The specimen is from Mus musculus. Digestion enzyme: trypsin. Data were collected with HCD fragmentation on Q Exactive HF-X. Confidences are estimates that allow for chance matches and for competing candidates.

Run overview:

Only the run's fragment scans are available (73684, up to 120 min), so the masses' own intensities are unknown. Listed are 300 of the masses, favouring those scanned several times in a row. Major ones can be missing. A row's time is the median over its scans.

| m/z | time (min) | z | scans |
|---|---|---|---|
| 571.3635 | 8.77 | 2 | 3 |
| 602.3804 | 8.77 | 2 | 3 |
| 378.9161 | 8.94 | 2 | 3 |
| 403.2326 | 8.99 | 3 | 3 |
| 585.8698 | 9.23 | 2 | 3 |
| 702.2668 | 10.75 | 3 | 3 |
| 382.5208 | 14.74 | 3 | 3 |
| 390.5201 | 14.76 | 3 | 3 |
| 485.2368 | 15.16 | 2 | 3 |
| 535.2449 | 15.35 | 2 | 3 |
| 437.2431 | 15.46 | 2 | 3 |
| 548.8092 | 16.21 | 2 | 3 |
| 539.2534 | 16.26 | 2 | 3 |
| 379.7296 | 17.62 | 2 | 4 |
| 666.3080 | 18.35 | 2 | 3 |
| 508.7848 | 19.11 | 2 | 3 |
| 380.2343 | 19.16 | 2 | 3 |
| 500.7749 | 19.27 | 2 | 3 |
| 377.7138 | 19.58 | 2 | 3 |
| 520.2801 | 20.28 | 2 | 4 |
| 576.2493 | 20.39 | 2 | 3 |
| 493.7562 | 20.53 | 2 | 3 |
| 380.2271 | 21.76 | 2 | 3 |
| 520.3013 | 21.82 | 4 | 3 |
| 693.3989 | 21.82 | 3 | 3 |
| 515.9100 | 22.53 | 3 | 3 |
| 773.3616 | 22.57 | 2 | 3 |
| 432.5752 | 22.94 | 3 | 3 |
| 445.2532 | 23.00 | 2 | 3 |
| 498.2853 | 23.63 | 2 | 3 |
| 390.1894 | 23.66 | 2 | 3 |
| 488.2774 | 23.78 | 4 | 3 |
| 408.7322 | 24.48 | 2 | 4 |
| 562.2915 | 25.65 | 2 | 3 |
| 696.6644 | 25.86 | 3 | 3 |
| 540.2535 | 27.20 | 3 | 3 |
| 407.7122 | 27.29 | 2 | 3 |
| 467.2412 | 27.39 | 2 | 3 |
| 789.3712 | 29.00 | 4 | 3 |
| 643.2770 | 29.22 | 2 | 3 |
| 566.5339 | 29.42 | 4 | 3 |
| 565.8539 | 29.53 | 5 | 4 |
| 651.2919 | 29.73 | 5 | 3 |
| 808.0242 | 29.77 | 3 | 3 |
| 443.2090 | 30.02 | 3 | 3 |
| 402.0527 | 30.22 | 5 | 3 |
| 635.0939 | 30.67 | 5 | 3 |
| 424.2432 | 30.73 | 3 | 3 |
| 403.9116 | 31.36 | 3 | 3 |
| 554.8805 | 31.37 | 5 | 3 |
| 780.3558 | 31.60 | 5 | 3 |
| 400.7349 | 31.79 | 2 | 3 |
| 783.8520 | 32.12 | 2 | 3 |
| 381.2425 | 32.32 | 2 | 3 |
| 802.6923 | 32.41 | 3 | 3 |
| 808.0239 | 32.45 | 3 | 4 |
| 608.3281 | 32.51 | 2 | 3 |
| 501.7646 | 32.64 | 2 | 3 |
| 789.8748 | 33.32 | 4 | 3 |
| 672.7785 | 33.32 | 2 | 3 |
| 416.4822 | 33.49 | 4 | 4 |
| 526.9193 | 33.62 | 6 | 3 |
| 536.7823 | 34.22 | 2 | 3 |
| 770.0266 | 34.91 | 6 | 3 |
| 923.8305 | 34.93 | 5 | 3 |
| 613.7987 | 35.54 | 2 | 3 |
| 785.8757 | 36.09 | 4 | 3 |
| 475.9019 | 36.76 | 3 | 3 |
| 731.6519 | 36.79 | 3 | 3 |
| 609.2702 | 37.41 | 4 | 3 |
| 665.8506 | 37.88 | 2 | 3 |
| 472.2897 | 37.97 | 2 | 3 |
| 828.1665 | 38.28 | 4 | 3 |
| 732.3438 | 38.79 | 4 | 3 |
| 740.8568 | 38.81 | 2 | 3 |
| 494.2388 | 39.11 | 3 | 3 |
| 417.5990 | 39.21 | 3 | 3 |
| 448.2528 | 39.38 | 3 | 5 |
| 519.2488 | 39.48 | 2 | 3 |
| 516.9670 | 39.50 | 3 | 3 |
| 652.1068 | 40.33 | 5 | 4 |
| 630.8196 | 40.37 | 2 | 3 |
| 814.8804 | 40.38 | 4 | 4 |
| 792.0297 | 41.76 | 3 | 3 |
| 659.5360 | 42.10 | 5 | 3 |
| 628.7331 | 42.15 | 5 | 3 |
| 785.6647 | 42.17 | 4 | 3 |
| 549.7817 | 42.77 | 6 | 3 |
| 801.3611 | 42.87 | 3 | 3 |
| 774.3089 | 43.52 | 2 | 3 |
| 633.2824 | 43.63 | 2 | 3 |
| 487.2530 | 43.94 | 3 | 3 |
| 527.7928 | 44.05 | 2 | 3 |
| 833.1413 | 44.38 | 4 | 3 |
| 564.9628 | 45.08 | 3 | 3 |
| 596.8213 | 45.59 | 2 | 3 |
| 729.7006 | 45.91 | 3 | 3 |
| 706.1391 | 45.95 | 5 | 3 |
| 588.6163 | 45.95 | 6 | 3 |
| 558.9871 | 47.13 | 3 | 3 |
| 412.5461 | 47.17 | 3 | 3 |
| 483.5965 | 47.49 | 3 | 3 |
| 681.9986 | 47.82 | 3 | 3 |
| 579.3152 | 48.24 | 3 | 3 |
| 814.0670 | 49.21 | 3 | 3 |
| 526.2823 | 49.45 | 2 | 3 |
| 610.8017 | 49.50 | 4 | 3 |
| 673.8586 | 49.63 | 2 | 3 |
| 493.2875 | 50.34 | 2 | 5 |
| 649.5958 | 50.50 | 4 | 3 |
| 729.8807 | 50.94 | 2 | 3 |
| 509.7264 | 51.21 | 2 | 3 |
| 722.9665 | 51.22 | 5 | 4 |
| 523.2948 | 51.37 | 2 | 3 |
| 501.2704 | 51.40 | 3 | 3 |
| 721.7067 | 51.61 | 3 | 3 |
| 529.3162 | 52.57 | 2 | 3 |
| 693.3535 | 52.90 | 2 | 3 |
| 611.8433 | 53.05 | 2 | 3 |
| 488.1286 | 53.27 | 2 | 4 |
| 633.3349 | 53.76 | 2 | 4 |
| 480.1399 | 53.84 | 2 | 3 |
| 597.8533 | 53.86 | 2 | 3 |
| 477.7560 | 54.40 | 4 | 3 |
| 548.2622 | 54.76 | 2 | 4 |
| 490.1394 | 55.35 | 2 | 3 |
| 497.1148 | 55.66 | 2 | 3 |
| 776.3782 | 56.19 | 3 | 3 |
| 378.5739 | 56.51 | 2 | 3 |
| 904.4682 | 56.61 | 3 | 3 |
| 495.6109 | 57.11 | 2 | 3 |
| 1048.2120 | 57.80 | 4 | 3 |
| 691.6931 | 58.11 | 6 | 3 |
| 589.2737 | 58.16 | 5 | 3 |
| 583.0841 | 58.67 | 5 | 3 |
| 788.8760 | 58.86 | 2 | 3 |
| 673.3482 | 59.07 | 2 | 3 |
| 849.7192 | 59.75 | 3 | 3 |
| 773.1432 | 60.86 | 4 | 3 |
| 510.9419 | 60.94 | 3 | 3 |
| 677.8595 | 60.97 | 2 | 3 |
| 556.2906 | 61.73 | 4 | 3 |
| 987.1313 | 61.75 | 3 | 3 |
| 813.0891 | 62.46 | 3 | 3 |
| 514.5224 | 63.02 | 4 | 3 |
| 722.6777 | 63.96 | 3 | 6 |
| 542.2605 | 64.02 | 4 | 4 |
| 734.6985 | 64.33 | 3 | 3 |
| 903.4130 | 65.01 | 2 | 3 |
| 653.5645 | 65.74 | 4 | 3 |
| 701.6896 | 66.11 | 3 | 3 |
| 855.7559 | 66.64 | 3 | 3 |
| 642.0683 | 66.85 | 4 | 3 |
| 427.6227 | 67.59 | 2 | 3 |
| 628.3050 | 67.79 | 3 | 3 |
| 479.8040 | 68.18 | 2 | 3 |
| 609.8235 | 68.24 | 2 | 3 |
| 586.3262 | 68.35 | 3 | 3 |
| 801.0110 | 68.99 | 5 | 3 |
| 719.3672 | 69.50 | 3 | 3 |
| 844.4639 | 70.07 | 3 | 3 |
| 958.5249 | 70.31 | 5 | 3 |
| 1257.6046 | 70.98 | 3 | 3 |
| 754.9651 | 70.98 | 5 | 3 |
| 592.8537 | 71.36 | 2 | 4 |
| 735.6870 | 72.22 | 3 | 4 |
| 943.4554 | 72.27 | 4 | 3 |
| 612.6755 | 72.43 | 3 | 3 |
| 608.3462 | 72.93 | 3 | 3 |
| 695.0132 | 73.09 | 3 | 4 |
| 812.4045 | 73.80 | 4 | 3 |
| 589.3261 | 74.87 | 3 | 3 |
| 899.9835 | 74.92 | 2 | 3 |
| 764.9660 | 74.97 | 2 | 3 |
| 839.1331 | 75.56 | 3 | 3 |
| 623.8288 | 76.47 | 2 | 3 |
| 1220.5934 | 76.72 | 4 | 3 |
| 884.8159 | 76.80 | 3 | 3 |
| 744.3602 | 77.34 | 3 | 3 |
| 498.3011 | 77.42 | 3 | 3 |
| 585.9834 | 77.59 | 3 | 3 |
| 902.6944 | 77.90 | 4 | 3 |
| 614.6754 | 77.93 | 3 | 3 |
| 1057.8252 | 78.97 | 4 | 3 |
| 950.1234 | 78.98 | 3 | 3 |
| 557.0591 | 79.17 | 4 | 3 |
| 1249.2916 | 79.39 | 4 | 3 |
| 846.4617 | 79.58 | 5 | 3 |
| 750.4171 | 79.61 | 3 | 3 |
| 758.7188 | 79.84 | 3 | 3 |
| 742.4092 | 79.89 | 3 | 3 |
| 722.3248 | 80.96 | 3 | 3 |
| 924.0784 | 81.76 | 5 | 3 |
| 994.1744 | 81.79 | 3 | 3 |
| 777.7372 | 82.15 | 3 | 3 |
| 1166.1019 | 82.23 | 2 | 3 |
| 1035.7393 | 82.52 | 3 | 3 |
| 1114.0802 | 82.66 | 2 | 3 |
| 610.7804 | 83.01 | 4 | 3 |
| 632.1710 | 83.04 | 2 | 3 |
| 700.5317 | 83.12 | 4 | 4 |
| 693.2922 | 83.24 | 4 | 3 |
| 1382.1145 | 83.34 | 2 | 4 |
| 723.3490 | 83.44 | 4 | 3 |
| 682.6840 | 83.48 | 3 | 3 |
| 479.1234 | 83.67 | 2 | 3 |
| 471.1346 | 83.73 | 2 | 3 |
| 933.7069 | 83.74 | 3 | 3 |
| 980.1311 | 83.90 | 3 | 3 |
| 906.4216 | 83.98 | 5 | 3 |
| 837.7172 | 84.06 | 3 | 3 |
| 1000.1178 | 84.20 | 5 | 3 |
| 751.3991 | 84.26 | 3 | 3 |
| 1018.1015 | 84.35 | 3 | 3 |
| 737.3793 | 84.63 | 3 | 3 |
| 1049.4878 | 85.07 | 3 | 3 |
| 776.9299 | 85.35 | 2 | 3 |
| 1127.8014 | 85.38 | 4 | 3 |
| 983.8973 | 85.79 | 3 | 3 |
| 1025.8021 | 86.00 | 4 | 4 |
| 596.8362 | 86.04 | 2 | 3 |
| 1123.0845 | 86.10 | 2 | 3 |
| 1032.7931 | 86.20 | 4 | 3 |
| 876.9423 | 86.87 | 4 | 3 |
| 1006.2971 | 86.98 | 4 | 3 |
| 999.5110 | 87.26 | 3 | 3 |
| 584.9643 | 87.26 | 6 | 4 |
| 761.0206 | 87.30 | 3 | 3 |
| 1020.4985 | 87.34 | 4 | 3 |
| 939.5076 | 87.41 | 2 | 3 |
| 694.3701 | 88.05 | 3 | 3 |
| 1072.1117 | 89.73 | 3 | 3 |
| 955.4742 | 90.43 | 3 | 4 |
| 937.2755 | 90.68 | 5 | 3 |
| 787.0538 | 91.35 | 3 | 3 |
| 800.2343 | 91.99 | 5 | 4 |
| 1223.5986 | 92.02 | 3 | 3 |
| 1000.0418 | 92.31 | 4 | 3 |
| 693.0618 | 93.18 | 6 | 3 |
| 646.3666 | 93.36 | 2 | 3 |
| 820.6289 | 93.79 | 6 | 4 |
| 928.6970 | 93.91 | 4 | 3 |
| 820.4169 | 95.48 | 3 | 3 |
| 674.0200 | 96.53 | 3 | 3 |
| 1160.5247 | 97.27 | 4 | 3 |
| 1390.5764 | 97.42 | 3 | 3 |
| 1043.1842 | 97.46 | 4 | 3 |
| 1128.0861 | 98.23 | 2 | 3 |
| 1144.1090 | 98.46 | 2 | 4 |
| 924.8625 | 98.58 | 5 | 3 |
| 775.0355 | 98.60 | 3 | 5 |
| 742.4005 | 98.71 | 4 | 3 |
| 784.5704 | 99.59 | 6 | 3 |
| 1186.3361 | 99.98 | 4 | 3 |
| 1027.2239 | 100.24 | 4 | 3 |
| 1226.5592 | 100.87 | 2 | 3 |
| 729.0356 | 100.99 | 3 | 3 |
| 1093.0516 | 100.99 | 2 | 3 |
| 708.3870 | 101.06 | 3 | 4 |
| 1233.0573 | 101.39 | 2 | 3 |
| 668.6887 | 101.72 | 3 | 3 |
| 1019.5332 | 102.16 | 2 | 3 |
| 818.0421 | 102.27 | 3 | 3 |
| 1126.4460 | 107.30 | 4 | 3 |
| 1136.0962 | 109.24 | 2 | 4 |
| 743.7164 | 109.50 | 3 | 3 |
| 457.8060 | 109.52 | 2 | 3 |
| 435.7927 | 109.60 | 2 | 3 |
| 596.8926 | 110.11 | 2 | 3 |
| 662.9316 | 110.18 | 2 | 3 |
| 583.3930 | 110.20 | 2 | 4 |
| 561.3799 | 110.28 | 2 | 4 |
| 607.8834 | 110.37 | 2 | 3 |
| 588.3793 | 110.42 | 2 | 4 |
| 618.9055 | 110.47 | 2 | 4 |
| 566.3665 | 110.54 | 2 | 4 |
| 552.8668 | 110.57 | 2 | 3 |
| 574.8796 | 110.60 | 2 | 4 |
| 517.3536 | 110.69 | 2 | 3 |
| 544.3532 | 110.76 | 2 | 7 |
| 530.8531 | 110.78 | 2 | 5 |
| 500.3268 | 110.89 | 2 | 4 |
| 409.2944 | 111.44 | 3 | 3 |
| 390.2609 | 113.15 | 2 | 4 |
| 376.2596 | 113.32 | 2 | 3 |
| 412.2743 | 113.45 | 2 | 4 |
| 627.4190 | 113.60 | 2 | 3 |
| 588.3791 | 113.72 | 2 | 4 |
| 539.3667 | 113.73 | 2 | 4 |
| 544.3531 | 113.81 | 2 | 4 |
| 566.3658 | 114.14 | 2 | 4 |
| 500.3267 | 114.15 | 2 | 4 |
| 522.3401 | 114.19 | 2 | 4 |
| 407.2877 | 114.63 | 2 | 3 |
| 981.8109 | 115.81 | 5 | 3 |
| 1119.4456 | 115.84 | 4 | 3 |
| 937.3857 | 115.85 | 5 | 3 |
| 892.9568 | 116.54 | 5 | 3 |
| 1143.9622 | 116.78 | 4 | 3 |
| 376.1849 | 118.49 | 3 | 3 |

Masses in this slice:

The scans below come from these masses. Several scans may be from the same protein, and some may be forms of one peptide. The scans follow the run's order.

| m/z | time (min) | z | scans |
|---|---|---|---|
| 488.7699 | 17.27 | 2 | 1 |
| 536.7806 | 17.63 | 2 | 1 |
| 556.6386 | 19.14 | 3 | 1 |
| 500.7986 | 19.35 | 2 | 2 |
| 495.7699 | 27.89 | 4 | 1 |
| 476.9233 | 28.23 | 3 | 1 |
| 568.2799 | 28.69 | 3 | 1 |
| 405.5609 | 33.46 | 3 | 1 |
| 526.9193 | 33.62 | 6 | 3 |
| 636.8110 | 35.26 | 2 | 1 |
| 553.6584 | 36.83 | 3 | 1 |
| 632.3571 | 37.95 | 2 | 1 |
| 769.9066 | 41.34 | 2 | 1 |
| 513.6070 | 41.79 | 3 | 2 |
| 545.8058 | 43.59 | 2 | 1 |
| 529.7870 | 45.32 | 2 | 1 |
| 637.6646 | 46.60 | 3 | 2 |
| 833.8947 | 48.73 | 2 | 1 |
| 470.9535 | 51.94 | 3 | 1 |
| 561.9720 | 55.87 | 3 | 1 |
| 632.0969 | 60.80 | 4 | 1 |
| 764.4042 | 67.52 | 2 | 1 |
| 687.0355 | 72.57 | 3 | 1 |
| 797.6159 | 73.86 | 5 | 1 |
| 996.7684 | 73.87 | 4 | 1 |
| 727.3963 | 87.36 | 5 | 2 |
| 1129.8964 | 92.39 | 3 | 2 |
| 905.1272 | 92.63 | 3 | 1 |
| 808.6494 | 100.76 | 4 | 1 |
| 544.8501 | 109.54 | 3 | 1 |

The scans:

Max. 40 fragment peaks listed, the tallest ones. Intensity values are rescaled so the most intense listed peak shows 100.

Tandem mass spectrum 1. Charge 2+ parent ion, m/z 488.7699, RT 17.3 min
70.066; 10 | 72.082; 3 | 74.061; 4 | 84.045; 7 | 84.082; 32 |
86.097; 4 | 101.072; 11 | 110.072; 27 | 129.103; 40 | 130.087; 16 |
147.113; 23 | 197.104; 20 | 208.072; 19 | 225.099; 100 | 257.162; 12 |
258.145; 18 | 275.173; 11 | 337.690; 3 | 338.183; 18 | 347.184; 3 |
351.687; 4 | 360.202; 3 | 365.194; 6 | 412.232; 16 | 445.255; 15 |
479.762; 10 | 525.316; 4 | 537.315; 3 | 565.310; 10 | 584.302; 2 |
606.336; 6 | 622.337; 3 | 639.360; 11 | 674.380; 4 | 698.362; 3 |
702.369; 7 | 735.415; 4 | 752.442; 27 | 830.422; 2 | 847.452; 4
Peptide matches:
1) SHLINHQK (confidence 95%)
2) SHLNIHQK (confidence 5%)
The order of two neighbouring residues is in doubt.
Source protein: Predicted gene, OTTMUSG00000010673 (Zfp985, Q5U4F7)
Annotated peaks for the first candidate:
ion	m/z
imm. Q-17	84.05
imm. K-17	84.08
imm. L/I	86.10
imm. Q	101.07
imm. H	110.07
y(1)-18	129.10
y(1)-17	130.09
y(1)	147.11
a(2)	197.10
b(2)	225.10
y(2)-18	257.16
y(2)-17	258.15
y(2)	275.17
b(3)	338.18
b(6)^2	351.69
internal INH	365.19
y(3)	412.23
y(7)^2	445.26
precursor-18^2	479.76
a(5)	537.32
b(5)	565.31
y(5)-17	622.34
y(5)	639.36
b(6)	702.37
y(6)-17	735.42
y(6)	752.44
b(7)	830.42

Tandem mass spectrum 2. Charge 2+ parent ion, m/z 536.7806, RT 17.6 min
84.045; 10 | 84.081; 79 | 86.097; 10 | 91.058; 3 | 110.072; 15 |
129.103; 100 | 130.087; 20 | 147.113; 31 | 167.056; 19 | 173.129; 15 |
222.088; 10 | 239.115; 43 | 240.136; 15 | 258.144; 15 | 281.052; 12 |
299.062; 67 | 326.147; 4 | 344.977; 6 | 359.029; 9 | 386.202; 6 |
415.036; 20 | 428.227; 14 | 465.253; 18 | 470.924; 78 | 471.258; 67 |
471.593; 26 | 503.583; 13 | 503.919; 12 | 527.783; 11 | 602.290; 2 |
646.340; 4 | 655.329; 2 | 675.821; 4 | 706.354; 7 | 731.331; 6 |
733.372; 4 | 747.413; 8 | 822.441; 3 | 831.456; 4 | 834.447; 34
Peptide matches:
1) THSAERPFK (confidence 90%)
Source protein: Zinc finger protein 319 (Znf319, Q9ERR8)
Annotated peaks:
ion	m/z
imm. E-18	84.05
imm. K-17	84.08
imm. H	110.07
y(1)-18	129.10
y(1)-17	130.09
y(1)	147.11
b(2)	239.12
b(3)	326.15
precursor-18^2	527.78
y(6)	747.41
y(7)	834.45

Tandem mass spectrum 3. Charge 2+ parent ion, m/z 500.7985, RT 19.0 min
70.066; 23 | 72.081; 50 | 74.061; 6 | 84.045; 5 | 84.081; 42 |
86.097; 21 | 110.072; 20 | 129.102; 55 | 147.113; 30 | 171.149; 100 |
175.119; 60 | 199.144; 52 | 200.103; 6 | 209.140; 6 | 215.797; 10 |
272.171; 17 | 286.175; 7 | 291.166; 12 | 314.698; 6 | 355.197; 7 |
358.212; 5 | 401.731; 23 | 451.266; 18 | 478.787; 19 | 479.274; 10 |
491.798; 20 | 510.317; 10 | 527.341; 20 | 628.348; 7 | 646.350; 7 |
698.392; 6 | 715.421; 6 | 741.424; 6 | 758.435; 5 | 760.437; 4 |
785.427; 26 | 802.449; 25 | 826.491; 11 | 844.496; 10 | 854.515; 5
Peptide matches:
1) VVSSTPVRR (confidence 99%)
Source protein: G2 and S phase-expressed protein 1 (Gtse1, Q8R080)
Annotated peaks:
ion	m/z
imm. P	70.07
imm. V	72.08
imm. T	74.06
a(2)	171.15
y(1)	175.12
b(2)	199.14
b(3)	286.18
y(5)^2	314.70
b(4)-18	355.20
y(6)^2	358.21
y(7)^2	401.73
y(8)^2	451.27
precursor-18^2	491.80
y(4)-17	510.32
y(4)	527.34
y(6)-17	698.39
y(6)	715.42
y(7)-17	785.43
y(7)	802.45
b(8)	826.49

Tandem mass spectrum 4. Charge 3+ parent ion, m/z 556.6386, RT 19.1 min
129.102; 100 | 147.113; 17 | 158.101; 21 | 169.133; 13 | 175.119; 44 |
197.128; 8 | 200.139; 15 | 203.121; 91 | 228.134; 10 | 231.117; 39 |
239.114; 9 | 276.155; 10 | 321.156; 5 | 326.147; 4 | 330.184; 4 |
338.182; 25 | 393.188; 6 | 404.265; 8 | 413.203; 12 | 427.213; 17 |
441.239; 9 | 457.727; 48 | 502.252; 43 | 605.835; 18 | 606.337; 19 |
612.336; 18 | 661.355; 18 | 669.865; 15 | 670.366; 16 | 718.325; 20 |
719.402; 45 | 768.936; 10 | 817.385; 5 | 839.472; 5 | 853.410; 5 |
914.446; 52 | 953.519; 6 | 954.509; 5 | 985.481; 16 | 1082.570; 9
Peptide matches:
1) MVVQKENGLQHTRK (confidence 99%)
Source protein: Plakophilin-2 (Pkp2, Q9CQ73)
Annotated peaks:
ion	m/z
y(1)-18	129.10
y(1)	147.11
a(2)	203.12
b(2)	231.12
b(3)	330.18
y(3)	404.27
y(10)^2	605.84
y(10)^2+i	606.34
y(11)-17^2	661.36
y(11)^2	669.87
y(11)^2+i	670.37
y(12)^2	719.40
y(13)^2	768.94
y(7)	839.47
y(8)	953.52
y(9)	1082.57

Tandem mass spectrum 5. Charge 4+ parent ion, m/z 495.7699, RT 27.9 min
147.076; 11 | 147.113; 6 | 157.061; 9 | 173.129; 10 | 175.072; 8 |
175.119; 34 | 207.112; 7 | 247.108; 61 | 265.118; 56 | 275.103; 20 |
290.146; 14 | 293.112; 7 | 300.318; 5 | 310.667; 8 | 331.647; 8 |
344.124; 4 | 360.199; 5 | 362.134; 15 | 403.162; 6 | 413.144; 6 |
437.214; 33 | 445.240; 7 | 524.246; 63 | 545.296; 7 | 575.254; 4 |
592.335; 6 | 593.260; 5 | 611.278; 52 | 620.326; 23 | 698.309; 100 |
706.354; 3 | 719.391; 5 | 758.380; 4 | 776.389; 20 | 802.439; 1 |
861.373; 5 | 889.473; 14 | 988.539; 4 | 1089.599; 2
Peptide matches:
1) HRASPAVTATVLSQEKER (confidence 90%)
Source protein: Nuclear receptor co-repressor 2 (Ncor2, D3Z2J5)
Annotated peaks:
ion	m/z
y(1)	175.12
b(6)^2	310.67
b(7)^2	360.20
y(7)^2	445.24
y(9)^2	545.30
a(6)	592.34
b(6)	620.33
b(7)	719.39
y(6)-18	758.38
y(6)	776.39
b(8)-18	802.44
y(7)	889.47
y(8)	988.54
y(9)	1089.60
Likely also present: EYSSSFDR (2+), giving y(2) 290.15, b(2) 293.11, y(3) 437.21, y(4) 524.25, y(5) 611.28, y(6) 698.31, y(7) 861.37

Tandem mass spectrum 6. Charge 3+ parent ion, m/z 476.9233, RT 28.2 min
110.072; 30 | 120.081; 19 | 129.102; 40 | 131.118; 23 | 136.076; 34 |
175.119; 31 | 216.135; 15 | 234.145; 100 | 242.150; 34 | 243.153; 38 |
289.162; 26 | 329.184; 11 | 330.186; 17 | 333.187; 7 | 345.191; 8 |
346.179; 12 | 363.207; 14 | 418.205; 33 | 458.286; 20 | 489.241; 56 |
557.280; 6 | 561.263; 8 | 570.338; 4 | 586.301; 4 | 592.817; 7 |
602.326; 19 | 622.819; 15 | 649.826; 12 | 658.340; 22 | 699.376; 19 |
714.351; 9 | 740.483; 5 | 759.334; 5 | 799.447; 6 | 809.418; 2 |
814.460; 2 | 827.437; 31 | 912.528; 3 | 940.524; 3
Peptide matches:
1) IATRGAEQLAEGGR (confidence 99%)
Source protein: RNA cytosine C(5)-methyltransferase NSUN2 (Nsun2, Q1HFZ0)
Annotated peaks:
ion	m/z
y(1)	175.12
y(3)	289.16
y(4)	418.21
y(5)	489.24
b(6)	570.34
y(6)	602.33
y(12)^2	622.82
y(13)-17^2	649.83
y(13)^2	658.34
b(7)	699.38
a(8)	799.45
b(8)	827.44
a(9)	912.53
b(9)	940.52

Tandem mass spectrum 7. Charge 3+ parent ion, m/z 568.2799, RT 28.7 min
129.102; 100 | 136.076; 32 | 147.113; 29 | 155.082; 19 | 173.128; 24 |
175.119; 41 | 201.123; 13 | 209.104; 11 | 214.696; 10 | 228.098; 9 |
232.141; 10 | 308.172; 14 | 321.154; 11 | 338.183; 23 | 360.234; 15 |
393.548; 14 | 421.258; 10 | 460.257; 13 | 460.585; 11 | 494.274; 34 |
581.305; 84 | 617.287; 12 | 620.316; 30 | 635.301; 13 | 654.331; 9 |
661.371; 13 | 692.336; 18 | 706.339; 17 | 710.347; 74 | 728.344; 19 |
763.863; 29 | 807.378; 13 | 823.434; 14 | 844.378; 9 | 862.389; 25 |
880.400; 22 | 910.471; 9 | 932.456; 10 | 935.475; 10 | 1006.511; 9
Peptide matches:
1) KSSTSGSASSLESGVYR (confidence 99%)
Source protein: G2 and S phase-expressed protein 1 (Gtse1, Q8R080)
Annotated peaks:
ion	m/z
imm. Y	136.08
internal SL-28	173.13
y(1)	175.12
internal SL	201.12
y(2)-17	321.15
y(2)	338.18
y(4)	494.27
y(5)	581.31
b(7)-18	617.29
b(7)	635.30
y(6)-18	692.34
b(8)	706.34
y(6)	710.35
y(7)	823.43
b(10)-18	862.39
b(10)	880.40
y(8)	910.47

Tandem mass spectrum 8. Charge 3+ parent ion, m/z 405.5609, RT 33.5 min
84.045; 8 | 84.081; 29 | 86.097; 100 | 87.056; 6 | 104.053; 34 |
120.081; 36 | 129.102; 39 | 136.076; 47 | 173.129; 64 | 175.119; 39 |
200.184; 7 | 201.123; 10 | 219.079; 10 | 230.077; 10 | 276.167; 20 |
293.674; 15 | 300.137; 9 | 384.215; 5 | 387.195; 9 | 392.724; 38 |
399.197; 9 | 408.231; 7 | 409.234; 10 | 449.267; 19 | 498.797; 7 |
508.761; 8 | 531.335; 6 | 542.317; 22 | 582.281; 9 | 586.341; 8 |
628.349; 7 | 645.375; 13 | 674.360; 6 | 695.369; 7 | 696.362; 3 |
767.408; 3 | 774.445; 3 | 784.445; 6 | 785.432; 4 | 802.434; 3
Peptide matches:
1) MSVLPTPASRR (confidence 99%)
Source protein: G2 and S phase-expressed protein 1 (Gtse1, Q8R080)
Annotated peaks:
ion	m/z
imm. L/I	86.10
imm. M	104.05
y(1)	175.12
b(2)	219.08
y(5)^2	293.67
b(3)-18	300.14
y(7)-17^2	384.22
y(7)^2	392.72
y(8)^2	449.27
y(9)^2	498.80
y(10)^2	542.32
y(5)	586.34
y(7)-17	767.41
y(7)	784.45

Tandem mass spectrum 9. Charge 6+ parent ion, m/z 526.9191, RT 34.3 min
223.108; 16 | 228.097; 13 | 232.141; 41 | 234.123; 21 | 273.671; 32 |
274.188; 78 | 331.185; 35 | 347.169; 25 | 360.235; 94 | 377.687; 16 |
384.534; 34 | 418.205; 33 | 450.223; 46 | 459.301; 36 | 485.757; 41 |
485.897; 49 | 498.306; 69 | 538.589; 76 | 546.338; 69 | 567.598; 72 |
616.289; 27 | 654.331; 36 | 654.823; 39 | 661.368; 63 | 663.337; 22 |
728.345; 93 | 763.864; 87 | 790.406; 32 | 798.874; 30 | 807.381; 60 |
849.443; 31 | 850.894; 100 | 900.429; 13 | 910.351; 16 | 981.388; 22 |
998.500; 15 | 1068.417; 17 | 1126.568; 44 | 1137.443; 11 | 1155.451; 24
Peptide matches: not identified

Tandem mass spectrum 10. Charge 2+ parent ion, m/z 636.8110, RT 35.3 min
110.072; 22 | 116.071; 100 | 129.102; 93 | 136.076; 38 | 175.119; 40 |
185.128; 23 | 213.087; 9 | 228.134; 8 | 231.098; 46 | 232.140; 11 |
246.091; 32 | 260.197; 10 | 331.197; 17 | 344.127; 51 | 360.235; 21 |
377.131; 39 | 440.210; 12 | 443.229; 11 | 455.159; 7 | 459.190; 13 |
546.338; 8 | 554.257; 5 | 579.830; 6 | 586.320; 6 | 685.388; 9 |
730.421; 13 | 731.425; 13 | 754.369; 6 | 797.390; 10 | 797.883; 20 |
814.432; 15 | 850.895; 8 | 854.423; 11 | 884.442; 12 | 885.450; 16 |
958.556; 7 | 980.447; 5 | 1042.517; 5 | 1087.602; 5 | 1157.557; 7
Peptide matches:
1) VKQETVEPMDP (confidence 99%)
Source protein: PR domain zinc finger protein 1 (Prdm1, Q60636)
Annotated peaks:
ion	m/z
y(1)	116.07
y(2)-18	213.09
y(2)	231.10
y(3)-18	344.13
y(4)	459.19
b(5)	586.32
b(6)	685.39
b(7)	814.43
b(9)	1042.52
b(10)	1157.56

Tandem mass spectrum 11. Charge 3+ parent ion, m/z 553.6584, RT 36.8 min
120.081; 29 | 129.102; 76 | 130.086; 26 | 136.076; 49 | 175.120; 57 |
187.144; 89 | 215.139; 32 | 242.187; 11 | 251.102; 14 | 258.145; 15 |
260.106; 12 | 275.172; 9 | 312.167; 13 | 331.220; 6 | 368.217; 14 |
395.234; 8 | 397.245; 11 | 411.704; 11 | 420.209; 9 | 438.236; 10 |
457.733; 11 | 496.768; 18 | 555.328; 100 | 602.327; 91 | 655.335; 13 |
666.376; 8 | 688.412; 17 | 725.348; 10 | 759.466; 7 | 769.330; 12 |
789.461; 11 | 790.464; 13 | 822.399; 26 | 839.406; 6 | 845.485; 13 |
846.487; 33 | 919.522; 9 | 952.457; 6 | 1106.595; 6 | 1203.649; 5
Peptide matches:
1) TLLKPPGYTGNLTRK (confidence 90%)
Source protein: G2 and S phase-expressed protein 1 (Gtse1, Q8R080)
Annotated peaks:
ion	m/z
y(1)-18	129.10
y(1)-17	130.09
imm. Y	136.08
a(2)	187.14
b(2)	215.14
y(7)^2	395.23
y(9)-17^2	496.77
y(11)^2	602.33
y(12)^2	666.38
y(6)	688.41
y(7)	789.46
y(10)	1106.60
y(11)	1203.65

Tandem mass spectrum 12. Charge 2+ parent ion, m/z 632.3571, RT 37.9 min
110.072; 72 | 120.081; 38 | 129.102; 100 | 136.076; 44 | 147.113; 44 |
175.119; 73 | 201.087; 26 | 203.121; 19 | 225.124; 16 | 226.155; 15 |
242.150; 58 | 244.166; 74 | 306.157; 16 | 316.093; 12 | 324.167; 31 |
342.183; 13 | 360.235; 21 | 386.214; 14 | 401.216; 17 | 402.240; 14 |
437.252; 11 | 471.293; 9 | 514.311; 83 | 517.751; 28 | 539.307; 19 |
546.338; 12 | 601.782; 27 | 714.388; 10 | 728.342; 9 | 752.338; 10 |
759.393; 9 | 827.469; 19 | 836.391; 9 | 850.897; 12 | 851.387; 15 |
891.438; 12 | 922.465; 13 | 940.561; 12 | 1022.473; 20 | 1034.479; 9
Peptide matches:
1) VSHLLQDNLPK (confidence 99%)
Source protein: 5-aminolevulinate synthase, non-specific, mitochondrial (Alas1, Q8VC19)
Annotated peaks:
ion	m/z
imm. H	110.07
y(1)-18	129.10
y(1)	147.11
y(2)-18	226.16
y(2)	244.17
b(3)-18	306.16
b(3)	324.17
b(4)	437.25
y(4)	471.29
y(9)^2	539.31
y(7)	827.47

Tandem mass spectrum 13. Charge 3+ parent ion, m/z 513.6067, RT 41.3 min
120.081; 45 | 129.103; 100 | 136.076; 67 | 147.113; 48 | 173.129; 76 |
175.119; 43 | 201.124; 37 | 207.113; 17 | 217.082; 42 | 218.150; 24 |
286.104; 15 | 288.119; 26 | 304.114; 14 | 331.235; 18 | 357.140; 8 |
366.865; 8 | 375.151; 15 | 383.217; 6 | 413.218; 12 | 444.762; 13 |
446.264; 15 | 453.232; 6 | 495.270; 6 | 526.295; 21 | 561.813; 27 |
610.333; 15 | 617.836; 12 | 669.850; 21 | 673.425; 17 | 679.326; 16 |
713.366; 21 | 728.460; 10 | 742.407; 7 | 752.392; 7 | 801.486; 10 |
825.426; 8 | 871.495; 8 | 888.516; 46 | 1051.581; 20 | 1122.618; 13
Peptide matches:
1) LSSEAYSQVKDLAK (confidence 99%)
Source protein: RNA cytosine C(5)-methyltransferase NSUN2 (Nsun2, Q1HFZ0)
Annotated peaks:
ion	m/z
y(1)-18	129.10
imm. Y	136.08
y(1)	147.11
a(2)	173.13
b(2)	201.12
internal SE	217.08
y(2)	218.15
internal SSE-18	286.10
internal SEA	288.12
internal SSE	304.11
y(3)	331.24
internal SSEA	375.15
y(8)^2	444.76
y(4)	446.26
y(9)^2	526.30
y(10)^2	561.81
y(12)^2	669.85
y(6)	673.43
y(13)^2	713.37
y(7)	801.49
y(8)-17	871.50
y(8)	888.52
y(9)	1051.58
y(10)	1122.62

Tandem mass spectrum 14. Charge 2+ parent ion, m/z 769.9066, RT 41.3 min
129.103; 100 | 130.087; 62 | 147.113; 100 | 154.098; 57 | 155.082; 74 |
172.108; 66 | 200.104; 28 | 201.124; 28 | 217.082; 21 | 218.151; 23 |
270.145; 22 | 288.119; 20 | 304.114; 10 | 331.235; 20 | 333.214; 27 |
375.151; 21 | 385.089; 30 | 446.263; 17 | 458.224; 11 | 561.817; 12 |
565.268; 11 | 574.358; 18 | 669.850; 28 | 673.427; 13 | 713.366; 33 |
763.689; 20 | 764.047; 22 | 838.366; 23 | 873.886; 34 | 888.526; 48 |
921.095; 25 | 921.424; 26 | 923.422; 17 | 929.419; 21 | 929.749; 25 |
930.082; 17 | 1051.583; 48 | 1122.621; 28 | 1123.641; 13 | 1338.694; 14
Same neutral mass as scan 13, at another charge and at about the same time. The peaks in common include scan 13's y(4), y(6), y(8), y(9), y(10), y(10)^2, y(12)^2 and y(13)^2.
Peptide matches:
1) LSSEAYSQVKDLAK (confidence 99%)
Source protein: RNA cytosine C(5)-methyltransferase NSUN2 (Nsun2, Q1HFZ0)
Annotated peaks:
ion	m/z
y(1)-18	129.10
y(1)-17	130.09
y(1)	147.11
b(2)	201.12
internal SE	217.08
y(2)	218.15
b(3)-18	270.15
internal SEA	288.12
internal SSE	304.11
y(3)	331.24
internal SSEA	375.15
y(4)	446.26
y(10)^2	561.82
y(5)	574.36
y(12)^2	669.85
y(6)	673.43
y(13)^2	713.37
y(8)	888.53
y(9)	1051.58
y(10)	1122.62
y(12)	1338.69

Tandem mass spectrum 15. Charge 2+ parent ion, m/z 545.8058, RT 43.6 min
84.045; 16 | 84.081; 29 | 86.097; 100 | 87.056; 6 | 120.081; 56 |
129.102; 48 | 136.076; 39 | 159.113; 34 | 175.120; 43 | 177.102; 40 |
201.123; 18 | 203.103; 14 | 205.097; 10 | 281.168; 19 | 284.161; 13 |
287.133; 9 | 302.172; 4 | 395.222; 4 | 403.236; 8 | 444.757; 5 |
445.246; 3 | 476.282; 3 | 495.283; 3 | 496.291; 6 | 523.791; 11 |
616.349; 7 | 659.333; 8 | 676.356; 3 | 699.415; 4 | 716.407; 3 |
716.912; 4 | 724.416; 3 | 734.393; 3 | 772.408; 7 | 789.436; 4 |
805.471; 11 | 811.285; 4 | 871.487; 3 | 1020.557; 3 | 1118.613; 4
Peptide matches:
1) TTVLDVMRR (confidence 99%)
Source protein: Tubulin gamma-1 chain (Tubg1, P83887) (or a close relative)
Annotated peaks:
ion	m/z
imm. L/I	86.10
y(1)	175.12
b(2)	203.10
y(4)^2	281.17
b(3)-18	284.16
b(3)	302.17
y(6)^2	395.22
y(7)^2	444.76
y(8)^2	495.28
y(5)-17	659.33
y(5)	676.36
y(6)-17	772.41
y(6)	789.44
y(7)-17	871.49

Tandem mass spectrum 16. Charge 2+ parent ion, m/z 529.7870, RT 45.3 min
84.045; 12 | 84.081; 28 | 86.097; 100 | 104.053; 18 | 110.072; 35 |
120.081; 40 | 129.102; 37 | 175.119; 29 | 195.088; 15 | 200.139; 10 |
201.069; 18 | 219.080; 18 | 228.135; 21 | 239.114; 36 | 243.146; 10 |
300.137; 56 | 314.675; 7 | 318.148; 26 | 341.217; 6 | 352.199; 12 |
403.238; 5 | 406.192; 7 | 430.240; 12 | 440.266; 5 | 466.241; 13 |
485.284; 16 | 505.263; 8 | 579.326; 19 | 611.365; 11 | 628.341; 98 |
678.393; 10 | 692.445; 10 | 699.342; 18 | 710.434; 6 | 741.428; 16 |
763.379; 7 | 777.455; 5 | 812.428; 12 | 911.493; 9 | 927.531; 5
Relative to scan 8, this peptide measures about 156.10 Da lighter. Recurring here: scan 8's b(2) and y(1). Moved by the same mass, divided by the ion's charge: that scan's y(5) to 430.24 (y(4) here), y(7) to 628.34 (y(6) here), y(7)^2 to 314.68 (y(6)^2 here).
Peptide matches:
1) MSVLPTPASR (confidence 99%)
Source protein: G2 and S phase-expressed protein 1 (Gtse1, Q8R080)
Annotated peaks:
ion	m/z
imm. L/I	86.10
imm. M	104.05
y(1)	175.12
b(2)-18	201.07
b(2)	219.08
b(3)-18	300.14
y(6)^2	314.68
b(3)	318.15
y(4)	430.24
y(6)	628.34
y(7)	741.43
y(9)	927.53

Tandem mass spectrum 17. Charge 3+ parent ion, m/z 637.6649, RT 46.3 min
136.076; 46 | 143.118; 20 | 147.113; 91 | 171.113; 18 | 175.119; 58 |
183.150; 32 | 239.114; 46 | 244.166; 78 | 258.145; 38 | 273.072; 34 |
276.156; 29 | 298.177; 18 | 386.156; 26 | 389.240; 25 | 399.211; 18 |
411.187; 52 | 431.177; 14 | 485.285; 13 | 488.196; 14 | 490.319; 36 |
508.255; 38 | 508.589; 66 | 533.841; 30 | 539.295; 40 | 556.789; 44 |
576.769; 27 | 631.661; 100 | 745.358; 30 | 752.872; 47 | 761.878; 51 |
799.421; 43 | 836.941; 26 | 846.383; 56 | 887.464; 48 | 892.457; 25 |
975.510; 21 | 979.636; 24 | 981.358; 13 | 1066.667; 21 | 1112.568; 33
Peptide matches:
1) HTQIRPTMFPPTDLEK (confidence 90%)
Source protein: RNA cytosine C(5)-methyltransferase NSUN2 (Nsun2, Q1HFZ0)
Annotated peaks:
ion	m/z
y(1)	147.11
b(2)	239.11
y(2)-18	258.15
y(2)	276.16
y(3)	389.24
internal PPTD	411.19
b(9)^2	556.79
precursor-18^3	631.66
b(13)-18^2	752.87
b(13)^2	761.88
y(7)	799.42
y(14)^2	836.94
y(15)^2	887.46
b(9)	1112.57

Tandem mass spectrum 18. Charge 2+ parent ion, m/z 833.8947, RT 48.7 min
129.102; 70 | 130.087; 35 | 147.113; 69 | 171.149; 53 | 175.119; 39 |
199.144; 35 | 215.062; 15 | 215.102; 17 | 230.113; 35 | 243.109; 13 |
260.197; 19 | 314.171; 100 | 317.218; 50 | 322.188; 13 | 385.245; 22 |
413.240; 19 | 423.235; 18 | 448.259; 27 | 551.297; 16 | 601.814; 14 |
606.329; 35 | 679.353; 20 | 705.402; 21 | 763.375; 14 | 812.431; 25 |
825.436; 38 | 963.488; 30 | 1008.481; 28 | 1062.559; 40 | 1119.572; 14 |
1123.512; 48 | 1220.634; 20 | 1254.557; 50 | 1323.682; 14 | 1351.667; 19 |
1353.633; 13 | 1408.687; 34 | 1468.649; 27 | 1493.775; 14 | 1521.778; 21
Peptide matches:
1) VVDVMDNSQQQTFR (confidence 99%)
Source protein: WD repeat and HMG-box DNA-binding protein 1 (Wdhd1, P59328)
Annotated peaks:
ion	m/z
a(2)	171.15
y(1)	175.12
b(2)	199.14
b(3)	314.17
y(2)	322.19
a(4)	385.25
b(4)	413.24
y(3)	423.24
y(4)	551.30
y(5)	679.35
y(8)	1008.48
y(9)	1123.51
y(10)	1254.56
y(11)	1353.63
y(12)	1468.65
Likely also present: TQYVRDTVVGTMGLK (2+), giving y(1) 147.11, b(2) 230.11, y(2) 260.20, y(3) 317.22, y(4) 448.26, y(6) 606.33, y(7) 705.40, b(6) 763.38, b(8) 963.49, b(9) 1062.56, b(11) 1220.63, b(12) 1351.67, b(13) 1408.69, b(14) 1521.78

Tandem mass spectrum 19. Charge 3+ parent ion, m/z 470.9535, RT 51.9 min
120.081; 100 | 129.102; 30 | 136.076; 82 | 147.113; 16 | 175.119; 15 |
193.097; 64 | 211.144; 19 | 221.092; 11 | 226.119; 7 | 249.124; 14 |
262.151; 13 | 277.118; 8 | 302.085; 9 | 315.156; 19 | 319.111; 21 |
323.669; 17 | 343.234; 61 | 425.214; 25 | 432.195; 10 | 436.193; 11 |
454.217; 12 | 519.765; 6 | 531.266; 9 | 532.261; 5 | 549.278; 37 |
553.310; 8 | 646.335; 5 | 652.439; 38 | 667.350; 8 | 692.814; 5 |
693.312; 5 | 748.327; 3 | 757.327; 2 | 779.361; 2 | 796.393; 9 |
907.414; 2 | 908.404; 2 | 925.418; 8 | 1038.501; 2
Peptide matches:
1) LPHSNPLPLVPVK (confidence 99%)
Source protein: PR domain zinc finger protein 1 (Prdm1, Q60636)
Annotated peaks:
ion	m/z
y(1)-18	129.10
y(1)	147.11
b(2)	211.14
b(6)-17^2	315.16
b(6)^2	323.67
y(3)	343.23
internal PHSN	436.19
b(5)-18	531.27
b(5)	549.28
b(6)	646.34
y(6)	652.44

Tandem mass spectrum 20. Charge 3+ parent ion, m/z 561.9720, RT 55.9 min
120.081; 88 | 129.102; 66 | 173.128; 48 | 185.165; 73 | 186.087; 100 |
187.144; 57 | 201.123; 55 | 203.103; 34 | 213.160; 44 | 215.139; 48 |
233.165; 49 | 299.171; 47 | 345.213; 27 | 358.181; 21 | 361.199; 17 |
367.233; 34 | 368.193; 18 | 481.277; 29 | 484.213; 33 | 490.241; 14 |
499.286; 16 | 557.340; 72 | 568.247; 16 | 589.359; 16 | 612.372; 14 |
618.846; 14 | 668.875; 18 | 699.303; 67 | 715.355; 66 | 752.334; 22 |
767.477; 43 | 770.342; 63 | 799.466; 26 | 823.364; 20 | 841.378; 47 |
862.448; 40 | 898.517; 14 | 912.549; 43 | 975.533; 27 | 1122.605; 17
Peptide matches:
1) RLSSLPLMAPQSMPR (confidence 90%)
Source protein: G2 and S phase-expressed protein 1 (Gtse1, Q8R080)
Annotated peaks:
ion	m/z
y(6)^2	358.18
y(4)	490.24
b(5)	557.34
y(6)	715.36
b(7)	767.48
b(8)	898.52

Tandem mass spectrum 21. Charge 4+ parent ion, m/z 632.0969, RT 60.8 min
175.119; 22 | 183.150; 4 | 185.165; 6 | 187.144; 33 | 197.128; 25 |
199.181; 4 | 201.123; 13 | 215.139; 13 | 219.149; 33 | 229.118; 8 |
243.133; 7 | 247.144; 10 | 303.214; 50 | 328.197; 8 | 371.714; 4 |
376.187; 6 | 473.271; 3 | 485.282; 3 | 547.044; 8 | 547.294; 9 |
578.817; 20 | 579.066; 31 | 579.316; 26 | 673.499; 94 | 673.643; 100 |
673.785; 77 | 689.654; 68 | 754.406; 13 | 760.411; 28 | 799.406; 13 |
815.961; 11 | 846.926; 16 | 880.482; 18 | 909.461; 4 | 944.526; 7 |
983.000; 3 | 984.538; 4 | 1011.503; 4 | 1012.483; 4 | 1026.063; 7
Peptide matches:
1) FVEVYKEAHLLALQIESHSRR (confidence 90%)
Source protein: G2 and S phase-expressed protein 1 (Gtse1, Q8R080)
Annotated peaks:
ion	m/z
y(1)	175.12
a(2)	219.15
b(2)	247.14
b(3)	376.19
y(19)^3	760.41
y(14)^2	815.96
y(15)^2	880.48
y(16)^2	944.53
y(17)^2	1026.06

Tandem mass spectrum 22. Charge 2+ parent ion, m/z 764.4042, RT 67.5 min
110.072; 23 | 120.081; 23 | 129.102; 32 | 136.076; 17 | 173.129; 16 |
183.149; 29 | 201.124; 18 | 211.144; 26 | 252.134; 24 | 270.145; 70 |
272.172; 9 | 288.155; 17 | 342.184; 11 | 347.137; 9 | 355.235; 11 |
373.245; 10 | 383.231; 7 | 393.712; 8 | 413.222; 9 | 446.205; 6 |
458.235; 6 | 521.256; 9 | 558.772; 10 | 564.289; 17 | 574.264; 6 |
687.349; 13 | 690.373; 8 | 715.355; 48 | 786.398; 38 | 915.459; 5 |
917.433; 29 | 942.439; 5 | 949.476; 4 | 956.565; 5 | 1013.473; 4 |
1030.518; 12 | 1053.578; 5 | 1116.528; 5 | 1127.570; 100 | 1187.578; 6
Peptide matches:
1) LSSLPLMAPQSMPR (confidence 99%)
Source protein: G2 and S phase-expressed protein 1 (Gtse1, Q8R080)
Annotated peaks:
ion	m/z
a(2)	173.13
internal LP-28	183.15
b(2)	201.12
internal LP	211.14
b(3)-18	270.15
y(2)	272.17
b(3)	288.16
internal PLM	342.18
internal QSM	347.14
b(4)-18	383.23
internal PLMA	413.22
y(10)^2	564.29
y(6)	715.36
y(7)	786.40
y(8)	917.43
y(9)	1030.52
y(10)	1127.57

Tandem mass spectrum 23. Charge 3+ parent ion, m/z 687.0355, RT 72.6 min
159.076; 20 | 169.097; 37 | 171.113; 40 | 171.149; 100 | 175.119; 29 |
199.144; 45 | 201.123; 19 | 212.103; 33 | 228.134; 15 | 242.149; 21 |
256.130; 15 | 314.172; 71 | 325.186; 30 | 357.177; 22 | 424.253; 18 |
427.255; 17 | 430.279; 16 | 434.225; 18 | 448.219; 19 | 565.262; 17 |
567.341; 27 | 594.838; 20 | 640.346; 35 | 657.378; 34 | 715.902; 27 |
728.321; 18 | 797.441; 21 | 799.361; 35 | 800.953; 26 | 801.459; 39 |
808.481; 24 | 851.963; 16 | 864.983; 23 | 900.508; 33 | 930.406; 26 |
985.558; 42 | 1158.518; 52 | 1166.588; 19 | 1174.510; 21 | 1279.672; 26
Peptide matches:
1) LGADPNLVLDDGAAAVHLAAR (confidence 90%)
Source protein: Ankyrin repeat and LEM domain-containing protein 1 (Ankle1, A8VU90)
Annotated peaks:
ion	m/z
b(2)	171.11
y(1)	175.12
b(3)	242.15
y(6)-17^2	325.19
b(4)	357.18
internal PNLV	424.25
y(4)	430.28
y(5)	567.34
y(13)^2	640.35
y(8)	808.48
y(17)^2	851.96
y(12)	1166.59
y(13)	1279.67

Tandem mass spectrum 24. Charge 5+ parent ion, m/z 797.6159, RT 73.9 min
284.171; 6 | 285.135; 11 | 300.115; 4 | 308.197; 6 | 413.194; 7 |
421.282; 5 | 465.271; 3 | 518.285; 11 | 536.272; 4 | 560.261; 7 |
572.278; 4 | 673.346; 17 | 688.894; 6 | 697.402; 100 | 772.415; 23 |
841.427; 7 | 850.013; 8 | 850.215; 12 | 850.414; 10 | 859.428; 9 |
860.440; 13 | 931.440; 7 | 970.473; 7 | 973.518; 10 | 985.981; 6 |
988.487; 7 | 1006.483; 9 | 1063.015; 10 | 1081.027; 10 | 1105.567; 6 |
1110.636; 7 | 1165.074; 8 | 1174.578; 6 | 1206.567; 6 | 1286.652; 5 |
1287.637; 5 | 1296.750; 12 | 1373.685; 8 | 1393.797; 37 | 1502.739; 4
Peptide matches:
1) FHQFLVSETESGNISRQEAVSMIPPLLLNVEPHHK (confidence 90%)
Source protein: RNA cytosine C(5)-methyltransferase NSUN2 (Nsun2, Q1HFZ0)
Annotated peaks:
ion	m/z
y(2)	284.17
b(2)	285.14
internal IPP	308.20
b(3)	413.19
internal IPPL	421.28
y(12)^3	465.27
y(4)	518.29
b(9)-18^2	536.27
b(4)	560.26
b(5)	673.35
y(12)-17^2	688.89
y(12)^2	697.40
b(6)	772.42
b(7)-18	841.43
y(7)	860.44
b(8)-18	970.47
y(8)	973.52
b(8)	988.49
b(19)^2	1081.03
b(21)-18^2	1165.07
y(11)	1296.75
y(12)	1393.80

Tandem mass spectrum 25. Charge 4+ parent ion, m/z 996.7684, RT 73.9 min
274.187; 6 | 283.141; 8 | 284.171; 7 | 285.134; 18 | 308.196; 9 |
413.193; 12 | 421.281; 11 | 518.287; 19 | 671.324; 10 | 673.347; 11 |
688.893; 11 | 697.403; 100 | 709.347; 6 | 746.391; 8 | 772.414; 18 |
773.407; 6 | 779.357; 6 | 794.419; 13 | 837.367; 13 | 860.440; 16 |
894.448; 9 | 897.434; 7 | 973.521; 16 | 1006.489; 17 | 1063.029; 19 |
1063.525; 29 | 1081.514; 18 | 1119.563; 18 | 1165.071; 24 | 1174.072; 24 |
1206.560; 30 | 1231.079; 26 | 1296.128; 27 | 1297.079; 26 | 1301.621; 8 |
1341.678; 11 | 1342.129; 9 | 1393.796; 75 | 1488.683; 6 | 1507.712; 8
The same neutral mass as scan 24, in a different charge state and at about the same time. Shared peaks include that scan's b(5), b(6), y(2), y(4), y(7), y(8), y(12) and y(12)^2.
Peptide matches:
1) FHQFLVSETESGNISRQEAVSMIPPLLLNVEPHHK (confidence 90%)
Source protein: RNA cytosine C(5)-methyltransferase NSUN2 (Nsun2, Q1HFZ0)
Annotated peaks:
ion	m/z
y(2)	284.17
b(2)	285.13
internal IPP	308.20
b(3)	413.19
internal IPPL	421.28
y(4)	518.29
b(5)	673.35
y(12)-17^2	688.89
y(12)^2	697.40
y(6)	746.39
b(6)	772.41
y(7)	860.44
y(8)	973.52
b(21)-18^2	1165.07
b(21)^2	1174.07
b(22)-17^2	1231.08
b(23)^2	1296.13
y(12)	1393.80

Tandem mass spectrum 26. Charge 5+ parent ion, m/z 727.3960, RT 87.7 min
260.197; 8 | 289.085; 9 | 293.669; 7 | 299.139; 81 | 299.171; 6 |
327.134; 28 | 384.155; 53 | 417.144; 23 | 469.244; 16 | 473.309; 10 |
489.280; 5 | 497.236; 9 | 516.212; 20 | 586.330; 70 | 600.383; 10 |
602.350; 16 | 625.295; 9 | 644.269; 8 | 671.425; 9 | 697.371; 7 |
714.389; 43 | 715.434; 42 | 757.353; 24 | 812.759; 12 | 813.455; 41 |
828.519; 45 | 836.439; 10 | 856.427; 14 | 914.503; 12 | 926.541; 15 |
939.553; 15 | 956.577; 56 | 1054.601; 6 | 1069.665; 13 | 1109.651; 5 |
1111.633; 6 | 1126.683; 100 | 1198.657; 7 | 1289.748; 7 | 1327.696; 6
Peptide matches: unassigned
Part of the spectrum fits: YYGLQILENVIK (2+), giving y(2) 260.20, b(2) 327.13, b(3) 384.16, y(4) 473.31, b(4) 497.24, y(5) 602.35, b(5) 625.30, y(6) 715.43, y(7) 828.52, y(8) 956.58, y(9) 1069.67, y(10) 1126.68, y(11) 1289.75

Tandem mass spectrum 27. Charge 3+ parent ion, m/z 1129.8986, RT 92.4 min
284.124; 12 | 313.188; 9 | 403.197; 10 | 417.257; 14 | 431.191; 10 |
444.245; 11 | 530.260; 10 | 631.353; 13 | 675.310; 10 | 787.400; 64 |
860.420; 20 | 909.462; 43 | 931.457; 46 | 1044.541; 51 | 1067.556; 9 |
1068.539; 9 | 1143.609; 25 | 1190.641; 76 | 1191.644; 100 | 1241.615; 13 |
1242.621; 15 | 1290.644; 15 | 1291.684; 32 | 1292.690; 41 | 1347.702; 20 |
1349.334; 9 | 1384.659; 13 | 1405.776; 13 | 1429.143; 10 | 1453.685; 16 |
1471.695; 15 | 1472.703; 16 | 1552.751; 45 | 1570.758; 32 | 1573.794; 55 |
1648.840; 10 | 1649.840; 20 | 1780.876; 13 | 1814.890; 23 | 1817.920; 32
Peptide matches:
1) TTQLIEMLHADMSVPFPEGFVIANDVDNKR (confidence 90%)
Source protein: RNA cytosine C(5)-methyltransferase NSUN2 (Nsun2, Q1HFZ0)
Annotated peaks:
ion	m/z
internal PEG	284.12
y(3)	417.26
internal FPEG	431.19
b(4)	444.25
internal PEGFV	530.26
y(5)	631.35
internal PFPEGF	675.31
y(14)^2	787.40
y(7)	860.42
y(16)^2	909.46
y(8)	931.46
y(9)	1044.54
b(9)	1067.56
y(10)	1143.61
y(12)	1347.70
b(12)	1384.66
b(13)-18	1453.69
b(13)	1471.70
b(13)+i	1472.70
b(14)-18	1552.75
b(14)	1570.76
y(14)	1573.79
b(16)	1814.89
y(16)	1817.92

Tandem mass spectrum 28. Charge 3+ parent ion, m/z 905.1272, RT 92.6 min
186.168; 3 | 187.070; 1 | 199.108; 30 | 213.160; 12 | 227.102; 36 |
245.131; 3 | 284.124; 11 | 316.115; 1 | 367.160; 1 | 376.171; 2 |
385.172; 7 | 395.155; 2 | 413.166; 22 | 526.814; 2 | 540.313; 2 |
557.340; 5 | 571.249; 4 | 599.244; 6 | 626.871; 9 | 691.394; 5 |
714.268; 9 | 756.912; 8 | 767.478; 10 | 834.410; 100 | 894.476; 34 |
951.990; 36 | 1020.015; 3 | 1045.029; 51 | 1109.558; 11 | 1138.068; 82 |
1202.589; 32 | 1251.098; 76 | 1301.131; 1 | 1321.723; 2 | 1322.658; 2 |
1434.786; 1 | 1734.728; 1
Peptide matches:
1) IVPEGEWDQFMESLREPLPATLR (confidence 99%)
Source protein: RNA cytosine C(5)-methyltransferase NSUN2 (Nsun2, Q1HFZ0)
Annotated peaks:
ion	m/z
internal EG	187.07
internal PE-28	199.11
b(2)	213.16
internal PE	227.10
internal PEG	284.12
internal EGE	316.12
internal PEGE	413.17
y(9)^2	526.81
y(5)-17	540.31
y(5)	557.34
internal PEGEW	599.24
y(11)^2	626.87
y(12)^2	691.39
internal PEGEWD	714.27
y(13)^2	756.91
y(7)	767.48
y(21)^3	834.41
y(15)^2	894.48
y(16)^2	951.99
y(17)^2	1045.03
y(18)^2	1109.56
y(19)^2	1138.07
y(20)^2	1202.59
y(21)^2	1251.10

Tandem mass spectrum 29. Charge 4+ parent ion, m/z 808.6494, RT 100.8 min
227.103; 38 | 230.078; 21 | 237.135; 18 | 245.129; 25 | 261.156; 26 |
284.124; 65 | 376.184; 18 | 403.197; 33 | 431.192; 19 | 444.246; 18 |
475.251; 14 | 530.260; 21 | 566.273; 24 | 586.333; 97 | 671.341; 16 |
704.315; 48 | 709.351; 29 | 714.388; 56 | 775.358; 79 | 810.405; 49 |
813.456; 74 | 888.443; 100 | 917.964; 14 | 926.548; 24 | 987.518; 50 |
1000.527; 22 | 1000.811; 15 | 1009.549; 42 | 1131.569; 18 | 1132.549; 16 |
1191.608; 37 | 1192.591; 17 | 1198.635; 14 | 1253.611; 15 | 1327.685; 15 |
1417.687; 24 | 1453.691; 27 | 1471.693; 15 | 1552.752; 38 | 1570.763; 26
Against scan 27, this peptide measures about 156.11 Da lighter. Shared peaks include scan 27's b(4), b(13) and b(14). Moved by the same mass: that scan's y(3) to 261.16 (y(2) here), y(5) to 475.25 (y(4) here), y(7) to 704.32 (y(6) here), y(8) to 775.36 (y(7) here), y(9) to 888.44 (y(8) here).
Peptide matches:
1) TTQLIEMLHADMSVPFPEGFVIANDVDNK (confidence 90%)
Source protein: RNA cytosine C(5)-methyltransferase NSUN2 (Nsun2, Q1HFZ0)
Annotated peaks:
ion	m/z
internal PE	227.10
internal ND	230.08
internal PF	245.13
y(2)	261.16
internal PEG	284.12
y(3)	376.18
internal FPEG	431.19
b(4)	444.25
y(4)	475.25
internal PEGFV	530.26
y(6)	704.32
y(13)^2	709.35
y(7)	775.36
y(8)	888.44
y(9)	987.52
y(11)	1191.61
b(11)	1253.61
y(13)	1417.69
b(13)-18	1453.69
b(13)	1471.69
b(14)-18	1552.75
b(14)	1570.76

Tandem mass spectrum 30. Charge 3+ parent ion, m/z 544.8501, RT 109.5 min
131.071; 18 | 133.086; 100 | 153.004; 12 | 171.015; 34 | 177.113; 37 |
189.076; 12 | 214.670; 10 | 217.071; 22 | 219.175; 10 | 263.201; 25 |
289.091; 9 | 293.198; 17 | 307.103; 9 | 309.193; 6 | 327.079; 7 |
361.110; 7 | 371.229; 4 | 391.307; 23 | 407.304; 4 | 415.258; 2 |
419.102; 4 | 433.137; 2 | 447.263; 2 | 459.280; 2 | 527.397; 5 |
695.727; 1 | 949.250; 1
Peptide matches: no confident match

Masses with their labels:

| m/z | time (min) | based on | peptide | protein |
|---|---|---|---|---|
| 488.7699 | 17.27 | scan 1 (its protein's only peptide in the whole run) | SHLINHQK | Zfp985 (rests on one peptide) |
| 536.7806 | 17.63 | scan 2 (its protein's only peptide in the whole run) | THSAERPFK | Znf319 (rests on one peptide) |
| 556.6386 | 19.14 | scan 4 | MVVQKENGLQHTRK | Pkp2 |
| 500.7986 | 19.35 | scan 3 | VVSSTPVRR | Gtse1 |
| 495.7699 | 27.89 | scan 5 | HRASPAVTATVLSQEKER | Ncor2 |
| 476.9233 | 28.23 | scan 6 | IATRGAEQLAEGGR | Nsun2 |
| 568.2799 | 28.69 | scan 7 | KSSTSGSASSLESGVYR | Gtse1 |
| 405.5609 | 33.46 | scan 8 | MSVLPTPASRR | Gtse1 |
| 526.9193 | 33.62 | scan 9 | no label | - |
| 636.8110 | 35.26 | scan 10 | VKQETVEPMDP | Prdm1 |
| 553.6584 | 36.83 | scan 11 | TLLKPPGYTGNLTRK | Gtse1 |
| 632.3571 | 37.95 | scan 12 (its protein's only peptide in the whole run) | VSHLLQDNLPK | Alas1 (rests on one peptide) |
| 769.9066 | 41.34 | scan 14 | LSSEAYSQVKDLAK | Nsun2 |
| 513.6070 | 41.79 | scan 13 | LSSEAYSQVKDLAK | Nsun2 |
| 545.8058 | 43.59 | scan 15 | TTVLDVMRR | Tubg1 (or a close relative) |
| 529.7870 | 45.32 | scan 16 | MSVLPTPASR | Gtse1 |
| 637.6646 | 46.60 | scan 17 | HTQIRPTMFPPTDLEK | Nsun2 |
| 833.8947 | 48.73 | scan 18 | VVDVMDNSQQQTFR | Wdhd1 |
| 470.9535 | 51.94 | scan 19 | LPHSNPLPLVPVK | Prdm1 |
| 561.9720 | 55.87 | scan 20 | RLSSLPLMAPQSMPR | Gtse1 |
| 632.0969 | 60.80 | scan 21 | FVEVYKEAHLLALQIESHSRR | Gtse1 |
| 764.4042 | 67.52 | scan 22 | LSSLPLMAPQSMPR | Gtse1 |
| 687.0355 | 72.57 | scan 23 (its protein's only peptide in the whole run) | LGADPNLVLDDGAAAVHLAAR | Ankle1 (rests on one peptide) |
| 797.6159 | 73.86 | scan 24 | FHQFLVSETESGNISRQEAVSMIPPLLLNVEPHHK | Nsun2 |
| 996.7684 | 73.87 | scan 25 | FHQFLVSETESGNISRQEAVSMIPPLLLNVEPHHK | Nsun2 |
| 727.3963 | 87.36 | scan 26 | no label | - |
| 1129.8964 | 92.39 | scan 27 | TTQLIEMLHADMSVPFPEGFVIANDVDNKR | Nsun2 |
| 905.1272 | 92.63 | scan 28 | IVPEGEWDQFMESLREPLPATLR | Nsun2 |
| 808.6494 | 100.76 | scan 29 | TTQLIEMLHADMSVPFPEGFVIANDVDNK | Nsun2 |
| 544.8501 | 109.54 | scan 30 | no label | - |

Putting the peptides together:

- Scans 3, 7, 8, 11, 16, 20, 21 and 22: 8 peptides of G2 and S phase-expressed protein 1 (Gtse1, Q8R080). These scans cover residues 80-100, 295-325, 483-491 and 513-537 of its 741 residues.
- Scans 6, 13, 14, 17, 24, 25, 27, 28 and 29: 7 peptides of RNA cytosine C(5)-methyltransferase NSUN2 (Nsun2, Q1HFZ0). These scans cover residues 57-79, 145-179, 191-220, 302-315, 385-400 and 640-653 of its 757 residues.
- Scans 10 and 19: 2 peptides of PR domain zinc finger protein 1 (Prdm1, Q60636). These scans cover residues 833-856 of its 856 residues.